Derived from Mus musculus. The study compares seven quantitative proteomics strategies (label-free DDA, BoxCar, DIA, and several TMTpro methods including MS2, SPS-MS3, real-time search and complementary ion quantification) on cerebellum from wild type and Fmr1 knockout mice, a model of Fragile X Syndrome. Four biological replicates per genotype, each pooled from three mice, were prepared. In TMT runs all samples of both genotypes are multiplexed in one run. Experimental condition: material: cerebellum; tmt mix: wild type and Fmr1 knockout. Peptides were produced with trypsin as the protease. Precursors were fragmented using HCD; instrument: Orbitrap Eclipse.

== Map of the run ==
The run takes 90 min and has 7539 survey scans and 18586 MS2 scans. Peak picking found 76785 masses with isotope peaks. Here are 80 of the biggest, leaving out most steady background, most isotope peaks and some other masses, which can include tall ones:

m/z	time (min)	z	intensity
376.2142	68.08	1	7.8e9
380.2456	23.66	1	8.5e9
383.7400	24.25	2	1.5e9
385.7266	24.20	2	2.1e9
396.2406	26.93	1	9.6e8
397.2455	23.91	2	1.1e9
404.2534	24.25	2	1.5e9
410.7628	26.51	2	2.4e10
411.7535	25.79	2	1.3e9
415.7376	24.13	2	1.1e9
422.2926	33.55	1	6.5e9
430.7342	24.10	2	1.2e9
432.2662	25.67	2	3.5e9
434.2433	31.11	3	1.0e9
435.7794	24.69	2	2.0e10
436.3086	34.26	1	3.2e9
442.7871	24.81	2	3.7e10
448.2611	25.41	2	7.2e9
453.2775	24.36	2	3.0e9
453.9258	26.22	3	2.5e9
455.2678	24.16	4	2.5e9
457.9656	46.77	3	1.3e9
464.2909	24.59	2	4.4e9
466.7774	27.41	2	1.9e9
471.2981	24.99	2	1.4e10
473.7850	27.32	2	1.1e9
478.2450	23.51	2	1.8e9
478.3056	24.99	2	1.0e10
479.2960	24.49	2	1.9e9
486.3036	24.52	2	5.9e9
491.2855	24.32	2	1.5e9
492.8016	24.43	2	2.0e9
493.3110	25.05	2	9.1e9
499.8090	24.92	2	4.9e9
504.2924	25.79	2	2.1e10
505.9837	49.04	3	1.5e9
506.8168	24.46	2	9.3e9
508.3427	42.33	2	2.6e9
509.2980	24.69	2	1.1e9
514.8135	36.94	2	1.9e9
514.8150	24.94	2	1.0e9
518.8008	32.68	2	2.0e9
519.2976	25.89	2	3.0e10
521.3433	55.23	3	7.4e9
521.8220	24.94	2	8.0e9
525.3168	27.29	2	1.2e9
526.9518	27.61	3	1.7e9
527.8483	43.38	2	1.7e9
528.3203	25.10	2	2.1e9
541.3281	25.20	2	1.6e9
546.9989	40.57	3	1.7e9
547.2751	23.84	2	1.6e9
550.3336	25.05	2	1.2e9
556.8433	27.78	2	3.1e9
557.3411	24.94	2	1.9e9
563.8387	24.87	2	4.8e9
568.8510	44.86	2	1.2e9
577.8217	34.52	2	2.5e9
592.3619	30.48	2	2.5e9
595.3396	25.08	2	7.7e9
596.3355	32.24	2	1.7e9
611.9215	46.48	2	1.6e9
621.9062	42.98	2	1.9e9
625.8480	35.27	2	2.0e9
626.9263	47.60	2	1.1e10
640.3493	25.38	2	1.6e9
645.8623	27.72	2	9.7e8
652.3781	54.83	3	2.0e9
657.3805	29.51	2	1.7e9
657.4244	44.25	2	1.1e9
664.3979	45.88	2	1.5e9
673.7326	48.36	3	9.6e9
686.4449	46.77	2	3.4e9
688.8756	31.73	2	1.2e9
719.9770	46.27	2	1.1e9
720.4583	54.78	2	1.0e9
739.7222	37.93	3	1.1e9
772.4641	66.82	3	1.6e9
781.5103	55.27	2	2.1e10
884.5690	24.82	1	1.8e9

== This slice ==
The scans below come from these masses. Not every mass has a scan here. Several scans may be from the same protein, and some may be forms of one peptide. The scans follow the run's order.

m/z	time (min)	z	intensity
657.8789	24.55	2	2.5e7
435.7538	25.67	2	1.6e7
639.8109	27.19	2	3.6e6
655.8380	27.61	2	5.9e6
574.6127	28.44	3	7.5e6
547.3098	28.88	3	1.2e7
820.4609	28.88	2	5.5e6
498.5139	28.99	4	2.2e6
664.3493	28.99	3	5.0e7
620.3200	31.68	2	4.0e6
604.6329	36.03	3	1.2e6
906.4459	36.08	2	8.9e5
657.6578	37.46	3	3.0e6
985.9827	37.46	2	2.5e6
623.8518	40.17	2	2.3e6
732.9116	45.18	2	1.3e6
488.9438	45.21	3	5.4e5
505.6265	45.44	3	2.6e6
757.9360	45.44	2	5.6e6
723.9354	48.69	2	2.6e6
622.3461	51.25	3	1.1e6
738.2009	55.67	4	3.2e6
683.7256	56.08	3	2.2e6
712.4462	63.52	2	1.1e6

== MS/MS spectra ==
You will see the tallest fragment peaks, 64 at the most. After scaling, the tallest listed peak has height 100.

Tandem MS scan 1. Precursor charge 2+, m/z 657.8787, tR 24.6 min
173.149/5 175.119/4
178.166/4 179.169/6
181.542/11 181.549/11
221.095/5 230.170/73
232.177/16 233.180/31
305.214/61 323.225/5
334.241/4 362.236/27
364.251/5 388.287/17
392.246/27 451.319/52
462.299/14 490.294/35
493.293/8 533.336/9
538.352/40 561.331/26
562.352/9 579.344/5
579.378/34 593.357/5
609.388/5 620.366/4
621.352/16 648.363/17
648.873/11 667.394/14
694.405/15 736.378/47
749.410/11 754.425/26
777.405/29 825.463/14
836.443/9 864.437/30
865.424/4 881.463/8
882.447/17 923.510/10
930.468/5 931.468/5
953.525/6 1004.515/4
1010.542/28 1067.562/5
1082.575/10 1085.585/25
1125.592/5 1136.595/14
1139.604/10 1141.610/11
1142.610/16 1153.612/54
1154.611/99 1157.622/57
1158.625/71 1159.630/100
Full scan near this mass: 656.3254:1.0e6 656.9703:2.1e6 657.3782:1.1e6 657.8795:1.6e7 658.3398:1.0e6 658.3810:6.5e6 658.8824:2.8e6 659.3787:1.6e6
Best match: [+304.2071]-GQASESK[+304.2071]
Probability: 99%
Source protein: Integrator complex subunit 1 (Ints1, Q6P4S8)
Identified fragments:
451.319  y1 +K[+304.2071]
538.352  y2 +S
667.394  y3 +E
754.425  y4 +S
825.463  y5 +A
953.525  y6 +Q
362.236  b1 +[+304.2071]-G
490.294  b2 +Q
561.331  b3 +A
648.363  b4 +S
777.405  b5 +E
864.437  b6 +S
334.241  a1
462.299  a2
533.336  a3
620.366  a4
749.410  a5
836.443  a6
648.873  parent-H2O++
305.214  intact tag

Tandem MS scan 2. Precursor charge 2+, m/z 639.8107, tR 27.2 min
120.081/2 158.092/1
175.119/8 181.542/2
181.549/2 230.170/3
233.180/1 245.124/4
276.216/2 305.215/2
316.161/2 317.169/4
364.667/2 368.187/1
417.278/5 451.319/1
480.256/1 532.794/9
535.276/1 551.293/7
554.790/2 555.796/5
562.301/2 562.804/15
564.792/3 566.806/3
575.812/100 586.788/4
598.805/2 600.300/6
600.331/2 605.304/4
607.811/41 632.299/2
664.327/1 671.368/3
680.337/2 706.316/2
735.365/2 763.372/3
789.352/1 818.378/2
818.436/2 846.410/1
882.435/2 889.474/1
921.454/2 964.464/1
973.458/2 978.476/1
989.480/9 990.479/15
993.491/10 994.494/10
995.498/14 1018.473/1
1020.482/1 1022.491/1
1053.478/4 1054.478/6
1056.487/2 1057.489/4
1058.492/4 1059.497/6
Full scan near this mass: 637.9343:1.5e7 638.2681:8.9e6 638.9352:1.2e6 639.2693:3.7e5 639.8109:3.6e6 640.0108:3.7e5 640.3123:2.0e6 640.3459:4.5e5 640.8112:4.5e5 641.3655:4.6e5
Best match: [+304.2071]-M[+15.9949]M[+15.9949]EAFASR
Probability: 90%
Source protein: Cytohesin-3 (Cyth3, O08967)
Identified fragments:
175.119  y1 +R
480.256  y4 +FAS
551.293  y5 +A
680.337  y6 +E
158.092  y1-NH3
245.124  y2-NH3
316.161  y3-NH3
763.372  y7-CH4SO
664.327  b3-CH4SO
735.365  b4-CH4SO
882.435  b5-CH4SO
607.811  parent-CH4SO++
120.081  imm F
305.215  intact tag

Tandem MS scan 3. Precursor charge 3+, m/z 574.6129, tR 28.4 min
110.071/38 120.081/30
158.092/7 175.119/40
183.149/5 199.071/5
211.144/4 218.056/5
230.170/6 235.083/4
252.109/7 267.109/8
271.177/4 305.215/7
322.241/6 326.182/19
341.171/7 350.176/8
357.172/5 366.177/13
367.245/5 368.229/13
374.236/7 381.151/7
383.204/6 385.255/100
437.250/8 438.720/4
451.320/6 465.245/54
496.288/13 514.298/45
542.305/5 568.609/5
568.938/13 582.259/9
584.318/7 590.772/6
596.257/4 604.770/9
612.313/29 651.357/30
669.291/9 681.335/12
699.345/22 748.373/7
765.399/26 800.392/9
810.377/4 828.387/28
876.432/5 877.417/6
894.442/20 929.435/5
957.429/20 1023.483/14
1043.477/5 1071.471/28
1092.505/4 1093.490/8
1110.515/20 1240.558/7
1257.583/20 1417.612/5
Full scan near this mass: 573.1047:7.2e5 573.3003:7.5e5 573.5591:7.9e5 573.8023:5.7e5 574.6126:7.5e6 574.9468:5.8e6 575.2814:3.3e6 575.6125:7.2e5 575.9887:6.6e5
Best match: [+304.2071]-C[+57.0215]FSEENHEPLR
Probability: 99%
Source protein: Vacuolar protein sorting-associated protein 35 (Vps35, Q9EQH3)
Identified fragments:
175.119  y1 +R
385.255  y3 +PL
514.298  y4 +E
651.357  y5 +H
326.182  y5++
765.399  y6 +N
383.204  y6++
894.442  y7 +E
1023.483  y8 +E
1110.515  y9 +S
1257.583  y10 +F
465.245  b1 +[+304.2071]-C[+57.0215]
612.313  b2 +F
699.345  b3 +S
828.387  b4 +E
957.429  b5 +E
1071.471  b6 +N
604.770  b7++ +H
669.291  b8++ +E
158.092  y1-NH3
271.177  y2-NH3
367.245  y3-H2O
368.229  y3-NH3
496.288  y4-H2O
748.373  y6-NH3
876.432  y7-H2O
877.417  y7-NH3
438.720  y7-H2O++
1092.505  y9-H2O
1093.490  y9-NH3
1240.558  y10-NH3
681.335  b3-H2O
810.377  b4-H2O
596.257  b7-NH3++
1417.612  b9-NH3
437.250  a1
584.318  a2
800.392  a4
929.435  a5
1043.477  a6
568.609  parent-H2O+++
568.938  parent-NH3+++
183.149  internal-PL-CO
211.144  internal-PL
252.109  internal-NH
267.109  internal-HE
381.151  internal-ENH
110.071  imm H
120.081  imm F
305.215  intact tag

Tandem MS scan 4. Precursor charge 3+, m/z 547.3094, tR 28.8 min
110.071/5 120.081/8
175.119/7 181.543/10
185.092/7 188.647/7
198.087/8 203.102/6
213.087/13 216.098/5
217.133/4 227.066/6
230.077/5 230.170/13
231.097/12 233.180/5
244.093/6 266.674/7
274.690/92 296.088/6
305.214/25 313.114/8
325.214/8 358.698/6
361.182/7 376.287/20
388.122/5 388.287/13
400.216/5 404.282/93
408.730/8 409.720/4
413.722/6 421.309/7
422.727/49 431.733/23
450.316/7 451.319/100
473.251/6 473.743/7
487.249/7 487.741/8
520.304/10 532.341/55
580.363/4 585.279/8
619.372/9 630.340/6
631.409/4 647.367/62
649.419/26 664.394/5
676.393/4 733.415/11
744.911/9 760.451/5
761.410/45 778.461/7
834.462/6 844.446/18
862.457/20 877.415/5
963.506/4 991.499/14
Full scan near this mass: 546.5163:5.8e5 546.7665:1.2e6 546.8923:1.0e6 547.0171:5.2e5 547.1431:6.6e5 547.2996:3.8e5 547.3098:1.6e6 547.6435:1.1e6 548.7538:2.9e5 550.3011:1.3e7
Best match: [+304.2071]-VQDNTETPK[+304.2071]
Probability: 99%
Source protein: Rab proteins geranylgeranyltransferase component A 1 (Chm, Q9QXG2)
Identified fragments:
451.319  y1 +K[+304.2071]
274.690  y2++ +P
649.419  y3 +T
325.214  y3++
778.461  y4 +E
404.282  b1 +[+304.2071]-V
532.341  b2 +Q
647.367  b3 +D
761.410  b4 +N
862.457  b5 +T
991.499  b6 +E
631.409  y3-H2O
760.451  y4-H2O
630.340  b3-NH3
844.446  b5-H2O
376.287  a1
619.372  a3
733.415  a4
834.462  a5
963.506  a6
198.087  internal-NT-H2O
203.102  internal-TE-CO
213.087  internal-TE-H2O
216.098  internal-NT
230.077  internal-DN
231.097  internal-TE
244.093  internal-QD
305.214  intact tag

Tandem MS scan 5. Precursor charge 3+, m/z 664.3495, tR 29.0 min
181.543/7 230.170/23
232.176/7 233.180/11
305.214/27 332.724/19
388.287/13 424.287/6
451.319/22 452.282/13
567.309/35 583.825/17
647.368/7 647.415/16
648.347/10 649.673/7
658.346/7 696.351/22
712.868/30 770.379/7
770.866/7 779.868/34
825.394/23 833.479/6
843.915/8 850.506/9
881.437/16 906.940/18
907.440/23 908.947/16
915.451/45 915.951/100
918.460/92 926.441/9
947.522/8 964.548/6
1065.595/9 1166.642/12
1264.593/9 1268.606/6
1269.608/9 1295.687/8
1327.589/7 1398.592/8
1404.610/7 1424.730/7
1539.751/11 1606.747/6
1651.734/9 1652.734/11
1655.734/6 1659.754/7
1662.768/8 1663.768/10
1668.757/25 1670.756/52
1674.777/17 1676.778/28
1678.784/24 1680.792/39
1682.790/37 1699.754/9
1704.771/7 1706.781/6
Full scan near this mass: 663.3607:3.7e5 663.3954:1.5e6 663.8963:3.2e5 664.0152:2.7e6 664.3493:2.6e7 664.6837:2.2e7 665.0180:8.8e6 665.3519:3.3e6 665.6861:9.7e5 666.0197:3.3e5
Best match: [+304.2071]-FDEETTNGEGRK[+304.2071]
Probability: 99%
Source protein: Tropomodulin-2 (Tmod2, Q9JKK7)
Identified fragments:
451.319  y1 +K[+304.2071]
332.724  y3++ +GR
850.506  y5 +GE
964.548  y6 +N
1065.595  y7 +T
1166.642  y8 +T
583.825  y8++
1295.687  y9 +E
648.347  y9++
1424.730  y10 +E
712.868  y10++
1539.751  y11 +D
770.379  y11++
452.282  b1 +[+304.2071]-F
567.309  b2 +D
696.351  b3 +E
825.394  b4 +E
926.441  b5 +T
1327.589  b9
770.866  b11++ +GR
647.415  y3-NH3
833.479  y5-NH3
947.522  y6-NH3
424.287  a1
658.346  parent-H2O+++
305.214  intact tag

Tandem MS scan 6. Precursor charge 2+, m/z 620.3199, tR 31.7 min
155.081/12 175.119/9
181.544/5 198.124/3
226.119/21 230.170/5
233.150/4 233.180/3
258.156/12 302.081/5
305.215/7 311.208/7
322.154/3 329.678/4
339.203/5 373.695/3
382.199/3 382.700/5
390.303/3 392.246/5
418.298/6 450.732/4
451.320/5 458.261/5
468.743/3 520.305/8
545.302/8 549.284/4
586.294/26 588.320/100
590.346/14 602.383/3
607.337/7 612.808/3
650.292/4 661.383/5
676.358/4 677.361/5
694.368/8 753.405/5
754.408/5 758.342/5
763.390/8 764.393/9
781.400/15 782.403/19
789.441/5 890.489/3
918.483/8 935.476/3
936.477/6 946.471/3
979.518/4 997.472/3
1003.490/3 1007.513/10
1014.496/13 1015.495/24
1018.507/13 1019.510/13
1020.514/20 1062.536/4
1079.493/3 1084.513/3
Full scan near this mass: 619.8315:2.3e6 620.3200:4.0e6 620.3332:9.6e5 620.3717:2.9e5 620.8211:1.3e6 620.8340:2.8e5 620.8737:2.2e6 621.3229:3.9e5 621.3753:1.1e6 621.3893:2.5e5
Best match: [+304.2071]-LGDAQEM[+15.9949]R
Probability: 90%
Source protein: Synaptic vesicle membrane protein VAT-1 homolog-like (Vat1l, Q80TB8)
Identified fragments:
175.119  y1 +R
322.154  y2 +M[+15.9949]
650.292  y5 +AQE
418.298  b1 +[+304.2071]-L
590.346  b3 +GD
661.383  b4 +A
789.441  b5 +Q
918.483  b6 +E
258.156  y2-CH4SO
586.294  y5-CH4SO
758.342  y7-CH4SO
390.303  a1
890.489  a6
588.320  parent-CH4SO++
305.215  intact tag

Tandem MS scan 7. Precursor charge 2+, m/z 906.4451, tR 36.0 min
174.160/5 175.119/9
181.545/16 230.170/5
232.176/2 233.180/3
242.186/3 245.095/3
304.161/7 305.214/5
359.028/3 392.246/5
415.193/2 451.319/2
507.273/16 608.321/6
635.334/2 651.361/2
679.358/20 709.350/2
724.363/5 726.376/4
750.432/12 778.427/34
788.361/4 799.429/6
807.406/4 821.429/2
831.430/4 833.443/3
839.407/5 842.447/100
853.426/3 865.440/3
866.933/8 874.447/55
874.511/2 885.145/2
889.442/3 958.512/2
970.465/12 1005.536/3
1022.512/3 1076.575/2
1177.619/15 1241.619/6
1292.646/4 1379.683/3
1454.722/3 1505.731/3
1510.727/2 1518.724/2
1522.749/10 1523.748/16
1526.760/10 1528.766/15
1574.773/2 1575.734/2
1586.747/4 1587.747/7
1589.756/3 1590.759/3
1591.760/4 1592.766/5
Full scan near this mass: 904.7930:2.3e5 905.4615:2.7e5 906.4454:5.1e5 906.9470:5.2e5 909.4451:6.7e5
Best match: [+304.2071]-SDTAVPM[+15.9949]PLM[+15.9949]EER
Probability: 99%
Source protein: Queuosine 5'-phosphate N-glycosylase/hydrolase (QNG1, G3X8U3)
Identified fragments:
175.119  y1 +R
304.161  y2 +E
392.246  b1 +[+304.2071]-S
507.273  b2 +D
608.321  b3 +T
679.358  b4 +A
778.427  b5 +V
1022.512  b7 +PM[+15.9949]
1379.683  b10 +PLM[+15.9949]
415.193  y3-H2O
726.376  y6-CH4SO
970.465  y8-CH4SO
1241.619  y11-CH4SO
958.512  b7-CH4SO
651.361  a4
750.432  a5
874.447  parent-CH4SO++
305.214  intact tag

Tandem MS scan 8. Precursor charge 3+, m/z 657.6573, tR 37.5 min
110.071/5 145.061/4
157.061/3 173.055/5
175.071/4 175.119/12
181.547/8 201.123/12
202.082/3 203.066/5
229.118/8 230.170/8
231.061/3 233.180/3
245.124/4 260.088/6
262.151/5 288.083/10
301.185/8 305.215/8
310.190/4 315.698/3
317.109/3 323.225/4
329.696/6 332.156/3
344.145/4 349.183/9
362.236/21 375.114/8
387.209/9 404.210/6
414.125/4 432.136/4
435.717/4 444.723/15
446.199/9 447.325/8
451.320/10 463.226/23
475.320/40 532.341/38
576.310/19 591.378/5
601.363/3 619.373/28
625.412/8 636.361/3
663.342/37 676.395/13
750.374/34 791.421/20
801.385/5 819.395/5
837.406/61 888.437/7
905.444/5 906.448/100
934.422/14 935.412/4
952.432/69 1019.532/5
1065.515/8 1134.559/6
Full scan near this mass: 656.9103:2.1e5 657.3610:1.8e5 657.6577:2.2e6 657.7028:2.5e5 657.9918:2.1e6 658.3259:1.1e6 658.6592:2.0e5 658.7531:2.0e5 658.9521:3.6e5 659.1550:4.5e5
Best match: [+304.2071]-GLGSGDDLDSSSLNSSR
Probability: 99%
Source protein: E3 ubiquitin-protein ligase RNF34 (Rnf34, Q99KR6)
Identified fragments:
175.119  y1 +R
262.151  y2 +S
349.183  y3 +S
463.226  y4 +N
576.310  y5 +L
663.342  y6 +S
750.374  y7 +S
837.406  y8 +S
952.432  y9 +D
1065.515  y10 +L
362.236  b1 +[+304.2071]-G
475.320  b2 +L
532.341  b3 +G
619.373  b4 +S
676.395  b5 +G
791.421  b6 +D
906.448  b7 +D
1019.532  b8 +L
1134.559  b9 +D
245.124  y2-NH3
332.156  y3-NH3
446.199  y4-NH3
819.395  y8-H2O
934.422  y9-H2O
935.412  y9-NH3
601.363  b4-H2O
888.437  b7-H2O
447.325  a2
591.378  a4
145.061  internal-GS
157.061  internal-SS-H2O
173.055  internal-GD
175.071  internal-SS
201.123  internal-SL
202.082  internal-NS
203.066  internal-DS
229.118  internal-DL
231.061  internal-DD
260.088  internal-SGD
288.083  internal-GDD
317.109  internal-GSGD
344.145  internal-DDL
375.114  internal-SGDD
305.215  intact tag

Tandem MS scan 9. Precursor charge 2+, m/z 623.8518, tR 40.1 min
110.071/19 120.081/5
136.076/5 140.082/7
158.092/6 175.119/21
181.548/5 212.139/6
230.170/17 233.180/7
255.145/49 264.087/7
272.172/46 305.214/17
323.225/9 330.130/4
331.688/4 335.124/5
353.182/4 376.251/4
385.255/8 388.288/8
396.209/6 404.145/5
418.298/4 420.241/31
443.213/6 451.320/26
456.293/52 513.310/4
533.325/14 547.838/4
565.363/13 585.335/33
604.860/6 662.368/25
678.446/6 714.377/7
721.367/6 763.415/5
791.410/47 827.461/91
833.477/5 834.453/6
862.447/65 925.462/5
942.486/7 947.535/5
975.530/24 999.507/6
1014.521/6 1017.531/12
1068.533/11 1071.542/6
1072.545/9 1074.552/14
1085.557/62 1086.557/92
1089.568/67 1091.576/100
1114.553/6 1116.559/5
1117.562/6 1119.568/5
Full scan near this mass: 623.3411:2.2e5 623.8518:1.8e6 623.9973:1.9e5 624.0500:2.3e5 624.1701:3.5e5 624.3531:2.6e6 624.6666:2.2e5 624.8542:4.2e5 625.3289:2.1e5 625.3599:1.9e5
Best match: [+304.2071]-DIEEAIPR
Probability: 99%
Source protein: Protein wntless homolog (Wls, Q6DID7)
Identified fragments:
175.119  y1 +R
272.172  y2 +P
385.255  y3 +I
456.293  y4 +A
585.335  y5 +E
714.377  y6 +E
827.461  y7 +I
420.241  b1 +[+304.2071]-D
533.325  b2 +I
662.368  b3 +E
791.410  b4 +E
862.447  b5 +A
975.530  b6 +I
158.092  y1-NH3
255.145  y2-NH3
763.415  a4
834.453  a5
947.535  a6
330.130  internal-EEA
443.213  internal-IEEA
305.214  intact tag

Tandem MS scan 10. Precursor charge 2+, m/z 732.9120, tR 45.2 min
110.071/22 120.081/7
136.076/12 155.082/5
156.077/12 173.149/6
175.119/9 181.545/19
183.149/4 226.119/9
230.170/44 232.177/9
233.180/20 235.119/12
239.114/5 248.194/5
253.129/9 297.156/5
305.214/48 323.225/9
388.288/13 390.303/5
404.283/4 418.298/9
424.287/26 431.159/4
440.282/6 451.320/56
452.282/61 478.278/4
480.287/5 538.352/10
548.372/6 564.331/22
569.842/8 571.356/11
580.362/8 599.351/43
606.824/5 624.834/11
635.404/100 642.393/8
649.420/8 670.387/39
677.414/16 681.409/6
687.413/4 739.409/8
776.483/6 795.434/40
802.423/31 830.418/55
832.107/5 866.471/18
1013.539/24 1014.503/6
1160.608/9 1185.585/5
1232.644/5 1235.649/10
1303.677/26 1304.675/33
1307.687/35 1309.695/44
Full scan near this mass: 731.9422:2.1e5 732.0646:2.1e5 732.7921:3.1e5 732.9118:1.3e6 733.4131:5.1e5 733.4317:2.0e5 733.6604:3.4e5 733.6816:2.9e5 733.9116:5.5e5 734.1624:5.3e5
Best match: [+304.2071]-FFAC[+57.0215]PSK[+304.2071]
Probability: 99%
Source protein: Potassium voltage-gated channel subfamily A member 1 (Kcna1, P16388) (or a close relative)
Identified fragments:
451.320  y1 +K[+304.2071]
538.352  y2 +S
635.404  y3 +P
795.434  y4 +C[+57.0215]
866.471  y5 +A
1013.539  y6 +F
452.282  b1 +[+304.2071]-F
599.351  b2 +F
670.387  b3 +A
830.418  b4 +C[+57.0215]
1014.503  b6 +PS
424.287  a1
571.356  a2
642.393  a3
802.423  a4
120.081  imm F
305.214  intact tag

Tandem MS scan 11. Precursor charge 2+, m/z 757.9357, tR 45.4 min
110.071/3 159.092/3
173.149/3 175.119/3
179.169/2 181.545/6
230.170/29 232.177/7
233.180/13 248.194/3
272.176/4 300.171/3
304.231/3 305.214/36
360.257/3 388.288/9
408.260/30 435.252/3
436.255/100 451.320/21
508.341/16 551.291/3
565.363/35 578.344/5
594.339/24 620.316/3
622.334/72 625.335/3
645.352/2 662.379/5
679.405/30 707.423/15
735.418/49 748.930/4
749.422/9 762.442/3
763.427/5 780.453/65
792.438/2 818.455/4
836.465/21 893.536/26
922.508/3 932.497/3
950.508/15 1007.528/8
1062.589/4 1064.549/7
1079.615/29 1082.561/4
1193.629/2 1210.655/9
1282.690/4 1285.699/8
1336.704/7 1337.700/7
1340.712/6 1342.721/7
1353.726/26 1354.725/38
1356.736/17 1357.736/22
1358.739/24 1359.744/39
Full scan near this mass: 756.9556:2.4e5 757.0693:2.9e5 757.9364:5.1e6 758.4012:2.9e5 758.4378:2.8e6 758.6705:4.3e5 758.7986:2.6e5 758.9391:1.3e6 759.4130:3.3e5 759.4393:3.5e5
Best match: [+304.2071]-MWITNGGK[+304.2071]
Probability: 99%
Source protein: Medium-chain specific acyl-CoA dehydrogenase, mitochondrial (Acadm, P45952)
Identified fragments:
451.320  y1 +K[+304.2071]
508.341  y2 +G
565.363  y3 +G
679.405  y4 +N
780.453  y5 +T
893.536  y6 +I
1079.615  y7 +W
436.255  b1 +[+304.2071]-M
622.334  b2 +W
735.418  b3 +I
836.465  b4 +T
950.508  b5 +N
1007.528  b6 +G
1064.549  b7 +G
662.379  y4-NH3
762.442  y5-H2O
763.427  y5-NH3
1062.589  y7-NH3
818.455  b4-H2O
932.497  b5-H2O
408.260  a1
594.339  a2
707.423  a3
922.508  a5
748.930  parent-H2O++
749.422  parent-NH3++
272.176  internal-WI-CO
300.171  internal-WI
159.092  imm W
305.214  intact tag

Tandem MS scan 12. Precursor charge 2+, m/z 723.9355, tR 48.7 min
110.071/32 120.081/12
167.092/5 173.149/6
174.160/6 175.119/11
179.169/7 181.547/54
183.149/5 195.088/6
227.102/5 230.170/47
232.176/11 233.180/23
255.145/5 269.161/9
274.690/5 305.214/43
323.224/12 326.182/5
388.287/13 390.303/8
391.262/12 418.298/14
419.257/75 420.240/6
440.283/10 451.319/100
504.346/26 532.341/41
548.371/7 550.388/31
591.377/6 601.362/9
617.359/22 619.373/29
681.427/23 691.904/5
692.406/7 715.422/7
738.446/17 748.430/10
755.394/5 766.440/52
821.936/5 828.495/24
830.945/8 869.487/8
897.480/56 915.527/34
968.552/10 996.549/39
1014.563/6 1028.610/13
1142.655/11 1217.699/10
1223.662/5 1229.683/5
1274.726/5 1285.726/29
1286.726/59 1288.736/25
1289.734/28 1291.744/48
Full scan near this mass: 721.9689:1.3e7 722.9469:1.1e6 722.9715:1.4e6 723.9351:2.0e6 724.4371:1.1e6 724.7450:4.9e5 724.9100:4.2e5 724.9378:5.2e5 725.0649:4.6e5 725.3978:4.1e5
Best match: [+304.2071]-NISFMVK[+304.2071]
Probability: 99%
Source protein: Disintegrin and metalloproteinase domain-containing protein 10 (Adam10, O35598)
Identified fragments:
451.319  y1 +K[+304.2071]
550.388  y2 +V
681.427  y3 +M
828.495  y4 +F
915.527  y5 +S
1028.610  y6 +I
419.257  b1 +[+304.2071]-N
532.341  b2 +I
619.373  b3 +S
766.440  b4 +F
897.480  b5 +M
996.549  b6 +V
601.362  b3-H2O
748.430  b4-H2O
391.262  a1
504.346  a2
591.377  a3
738.446  a4
869.487  a5
968.552  a6
715.422  parent-NH3++
120.081  imm F
305.214  intact tag

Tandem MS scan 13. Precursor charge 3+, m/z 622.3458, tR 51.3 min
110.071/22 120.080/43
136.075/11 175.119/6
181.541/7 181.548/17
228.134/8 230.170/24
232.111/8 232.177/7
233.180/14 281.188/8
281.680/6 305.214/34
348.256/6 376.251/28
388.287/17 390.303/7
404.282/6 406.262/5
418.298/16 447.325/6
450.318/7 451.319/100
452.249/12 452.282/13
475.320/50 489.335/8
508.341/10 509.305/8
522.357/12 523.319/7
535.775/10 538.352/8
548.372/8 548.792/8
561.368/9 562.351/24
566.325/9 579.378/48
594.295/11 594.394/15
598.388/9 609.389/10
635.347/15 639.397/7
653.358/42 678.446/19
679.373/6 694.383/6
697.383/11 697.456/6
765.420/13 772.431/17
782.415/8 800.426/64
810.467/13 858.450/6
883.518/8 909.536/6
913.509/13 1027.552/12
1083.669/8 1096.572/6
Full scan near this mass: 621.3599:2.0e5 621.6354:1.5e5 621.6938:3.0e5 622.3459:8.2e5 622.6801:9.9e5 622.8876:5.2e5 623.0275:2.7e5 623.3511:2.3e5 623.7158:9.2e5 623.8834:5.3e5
Best match: [+304.2071]-FGGSFLNC[+57.0215]VQK[+304.2071]
Probability: 99%
Source protein: Queuosine 5'-phosphate N-glycosylase/hydrolase (QNG1, G3X8U3)
Identified fragments:
451.319  y1 +K[+304.2071]
579.378  y2 +Q
678.446  y3 +V
452.282  b1 +[+304.2071]-F
509.305  b2 +G
566.325  b3 +G
653.358  b4 +S
800.426  b5 +F
913.509  b6 +L
1027.552  b7 +N
561.368  y2-H2O
562.351  y2-NH3
281.680  y2-NH3++
635.347  b4-H2O
782.415  b5-H2O
772.431  a5
228.134  internal-LN
120.080  imm F
305.214  intact tag

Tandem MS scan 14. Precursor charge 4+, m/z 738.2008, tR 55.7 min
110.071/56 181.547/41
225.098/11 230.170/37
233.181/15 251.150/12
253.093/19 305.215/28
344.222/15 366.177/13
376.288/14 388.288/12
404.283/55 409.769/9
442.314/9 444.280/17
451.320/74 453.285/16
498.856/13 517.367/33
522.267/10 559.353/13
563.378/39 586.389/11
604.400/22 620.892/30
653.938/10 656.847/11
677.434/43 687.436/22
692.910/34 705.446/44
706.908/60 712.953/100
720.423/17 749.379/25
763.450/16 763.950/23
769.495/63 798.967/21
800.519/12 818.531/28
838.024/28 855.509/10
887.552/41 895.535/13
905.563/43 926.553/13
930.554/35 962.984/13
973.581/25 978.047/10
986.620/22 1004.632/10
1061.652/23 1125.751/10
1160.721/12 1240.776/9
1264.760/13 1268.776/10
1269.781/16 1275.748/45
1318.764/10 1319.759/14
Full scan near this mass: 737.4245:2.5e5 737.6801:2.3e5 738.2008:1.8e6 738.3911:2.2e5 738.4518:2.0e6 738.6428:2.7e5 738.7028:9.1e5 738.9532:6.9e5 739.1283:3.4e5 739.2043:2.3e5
Best match: [+304.2071]-VISTLSVGVDHLALDEIK[+304.2071]K[+304.2071]
Probability: 99%
Source protein: Glyoxylate reductase/hydroxypyruvate reductase (Grhpr, Q91Z53)
Identified fragments:
451.320  y1 +K[+304.2071]
442.314  y2++ +K[+304.2071]
498.856  y3++ +I
1125.751  y4 +E
563.378  y4++
1240.776  y5 +D
620.892  y5++
677.434  y6++ +L
712.953  y7++ +A
769.495  y8++ +L
838.024  y9++ +H
895.535  y10++ +D
973.581  y12++ +GV
404.283  b1 +[+304.2071]-V
517.367  b2 +I
604.400  b3 +S
705.446  b4 +T
818.531  b5 +L
905.563  b6 +S
1004.632  b7 +V
1061.652  b8 +G
1160.721  b9 +V
1275.748  b10 +D
706.908  b11++ +H
763.450  b12++ +L
798.967  b13++ +A
855.509  b14++ +L
1264.760  y18-H2O++
586.389  b3-H2O
687.436  b4-H2O
800.519  b5-H2O
887.552  b6-H2O
986.620  b7-H2O
376.288  a1
225.098  internal-DH-CO
251.150  internal-HL
253.093  internal-DH
366.177  internal-DHL
110.071  imm H
305.215  intact tag
763.950  b12++ isotope

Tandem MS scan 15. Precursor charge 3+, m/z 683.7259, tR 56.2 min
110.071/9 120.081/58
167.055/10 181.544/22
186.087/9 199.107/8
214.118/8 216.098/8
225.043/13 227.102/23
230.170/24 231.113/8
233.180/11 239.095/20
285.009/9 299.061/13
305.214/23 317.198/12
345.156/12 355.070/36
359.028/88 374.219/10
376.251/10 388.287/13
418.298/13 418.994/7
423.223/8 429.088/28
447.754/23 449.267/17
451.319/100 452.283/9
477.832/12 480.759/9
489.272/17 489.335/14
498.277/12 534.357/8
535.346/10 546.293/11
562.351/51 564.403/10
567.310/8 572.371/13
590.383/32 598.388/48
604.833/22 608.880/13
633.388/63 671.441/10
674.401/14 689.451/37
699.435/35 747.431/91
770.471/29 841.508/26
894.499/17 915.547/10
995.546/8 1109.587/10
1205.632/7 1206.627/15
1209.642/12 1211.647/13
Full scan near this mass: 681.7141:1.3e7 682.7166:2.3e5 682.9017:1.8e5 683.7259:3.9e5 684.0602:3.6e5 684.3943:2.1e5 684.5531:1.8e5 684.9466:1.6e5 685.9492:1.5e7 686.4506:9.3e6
Best match: [+304.2071]-GSIANFTNVAATFK[+304.2071]
Probability: 99%
Source protein: ATP-citrate synthase (Acly, Q91V92)
Identified fragments:
451.319  y1 +K[+304.2071]
598.388  y2 +F
699.435  y3 +T
770.471  y4 +A
841.508  y5 +A
449.267  b2 +[+304.2071]-GS
562.351  b3 +I
633.388  b4 +A
747.431  b5 +N
894.499  b6 +F
995.546  b7 +T
1109.587  b8 +N
534.357  a3
186.087  internal-AN
214.118  internal-NV
216.098  internal-TN
120.081  imm F
305.214  intact tag

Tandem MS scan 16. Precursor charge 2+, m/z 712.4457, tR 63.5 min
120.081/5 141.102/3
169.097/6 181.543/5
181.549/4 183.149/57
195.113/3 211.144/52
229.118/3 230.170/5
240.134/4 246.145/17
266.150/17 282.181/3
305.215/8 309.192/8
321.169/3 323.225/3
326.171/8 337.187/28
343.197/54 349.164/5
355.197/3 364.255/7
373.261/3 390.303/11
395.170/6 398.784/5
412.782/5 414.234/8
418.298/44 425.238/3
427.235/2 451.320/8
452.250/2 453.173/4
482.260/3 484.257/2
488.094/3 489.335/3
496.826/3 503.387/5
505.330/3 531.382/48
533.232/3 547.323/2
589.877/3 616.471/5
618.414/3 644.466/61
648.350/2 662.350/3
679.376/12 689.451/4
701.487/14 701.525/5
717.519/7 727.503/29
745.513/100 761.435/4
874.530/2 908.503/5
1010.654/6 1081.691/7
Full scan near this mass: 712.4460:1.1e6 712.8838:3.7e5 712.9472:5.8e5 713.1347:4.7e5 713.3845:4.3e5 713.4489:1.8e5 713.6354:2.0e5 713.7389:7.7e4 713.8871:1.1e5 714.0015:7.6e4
Best match: [+304.2071]-LILTPPAAPLN
Probability: 99%
Source protein: Hormone-sensitive lipase (Lipe, P54310)
Identified fragments:
246.145  y2 +LN
343.197  y3 +P
414.234  y4 +A
679.376  y7 +PPA
418.298  b1 +[+304.2071]-L
531.382  b2 +I
644.466  b3 +L
745.513  b4 +T
1010.654  b7 +PPA
1081.691  b8 +A
229.118  y2-NH3
326.171  y3-NH3
662.350  y7-NH3
727.503  b4-H2O
390.303  a1
503.387  a2
616.471  a3
717.519  a4
141.102  internal-PA-CO
169.097  internal-PA
183.149  internal-PL-CO
195.113  internal-PP
211.144  internal-PL
240.134  internal-PAA
266.150  internal-PPA
282.181  internal-APL
337.187  internal-PPAA
547.323  internal-PPAAPL
305.215  intact tag

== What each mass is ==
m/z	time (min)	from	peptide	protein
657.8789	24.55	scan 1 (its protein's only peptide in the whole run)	[+304.2071]-GQASESK[+304.2071]	Ints1 (rests on one peptide)
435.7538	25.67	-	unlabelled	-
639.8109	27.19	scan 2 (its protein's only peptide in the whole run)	[+304.2071]-M[+15.9949]M[+15.9949]EAFASR	Cyth3 (rests on one peptide)
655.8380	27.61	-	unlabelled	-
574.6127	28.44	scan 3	[+304.2071]-C[+57.0215]FSEENHEPLR	Vps35
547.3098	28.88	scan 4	[+304.2071]-VQDNTETPK[+304.2071]	Chm
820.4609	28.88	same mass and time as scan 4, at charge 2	[+304.2071]-VQDNTETPK[+304.2071]	Chm
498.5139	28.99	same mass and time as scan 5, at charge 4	[+304.2071]-FDEETTNGEGRK[+304.2071]	Tmod2
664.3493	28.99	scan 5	[+304.2071]-FDEETTNGEGRK[+304.2071]	Tmod2
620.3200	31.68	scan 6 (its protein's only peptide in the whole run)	[+304.2071]-LGDAQEM[+15.9949]R	Vat1l (rests on one peptide)
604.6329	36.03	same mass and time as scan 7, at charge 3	[+304.2071]-SDTAVPM[+15.9949]PLM[+15.9949]EER	QNG1
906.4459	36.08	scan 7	[+304.2071]-SDTAVPM[+15.9949]PLM[+15.9949]EER	QNG1
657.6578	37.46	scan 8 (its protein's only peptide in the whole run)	[+304.2071]-GLGSGDDLDSSSLNSSR	Rnf34 (rests on one peptide)
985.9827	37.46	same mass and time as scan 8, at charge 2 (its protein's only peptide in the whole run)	[+304.2071]-GLGSGDDLDSSSLNSSR	Rnf34 (rests on one peptide)
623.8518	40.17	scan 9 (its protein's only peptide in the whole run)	[+304.2071]-DIEEAIPR	Wls (rests on one peptide)
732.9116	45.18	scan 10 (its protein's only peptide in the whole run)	[+304.2071]-FFAC[+57.0215]PSK[+304.2071]	Kcna1 (or a close relative) (rests on one peptide)
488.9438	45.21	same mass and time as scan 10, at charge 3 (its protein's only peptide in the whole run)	[+304.2071]-FFAC[+57.0215]PSK[+304.2071]	Kcna1 (or a close relative) (rests on one peptide)
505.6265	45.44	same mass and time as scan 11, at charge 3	[+304.2071]-MWITNGGK[+304.2071]	Acadm
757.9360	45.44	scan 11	[+304.2071]-MWITNGGK[+304.2071]	Acadm
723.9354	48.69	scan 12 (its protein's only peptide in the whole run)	[+304.2071]-NISFMVK[+304.2071]	Adam10 (rests on one peptide)
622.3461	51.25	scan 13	[+304.2071]-FGGSFLNC[+57.0215]VQK[+304.2071]	QNG1
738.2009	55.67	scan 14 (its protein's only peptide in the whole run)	[+304.2071]-VISTLSVGVDHLALDEIK[+304.2071]K[+304.2071]	Grhpr (rests on one peptide)
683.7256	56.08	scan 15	[+304.2071]-GSIANFTNVAATFK[+304.2071]	Acly
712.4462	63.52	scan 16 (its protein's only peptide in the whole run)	[+304.2071]-LILTPPAAPLN	Lipe (rests on one peptide)

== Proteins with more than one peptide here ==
- Scans 7 and 13: 2 peptides of Queuosine 5'-phosphate N-glycosylase/hydrolase (QNG1, G3X8U3). These scans cover residues 134-146 and 161-171 of its 338 residues.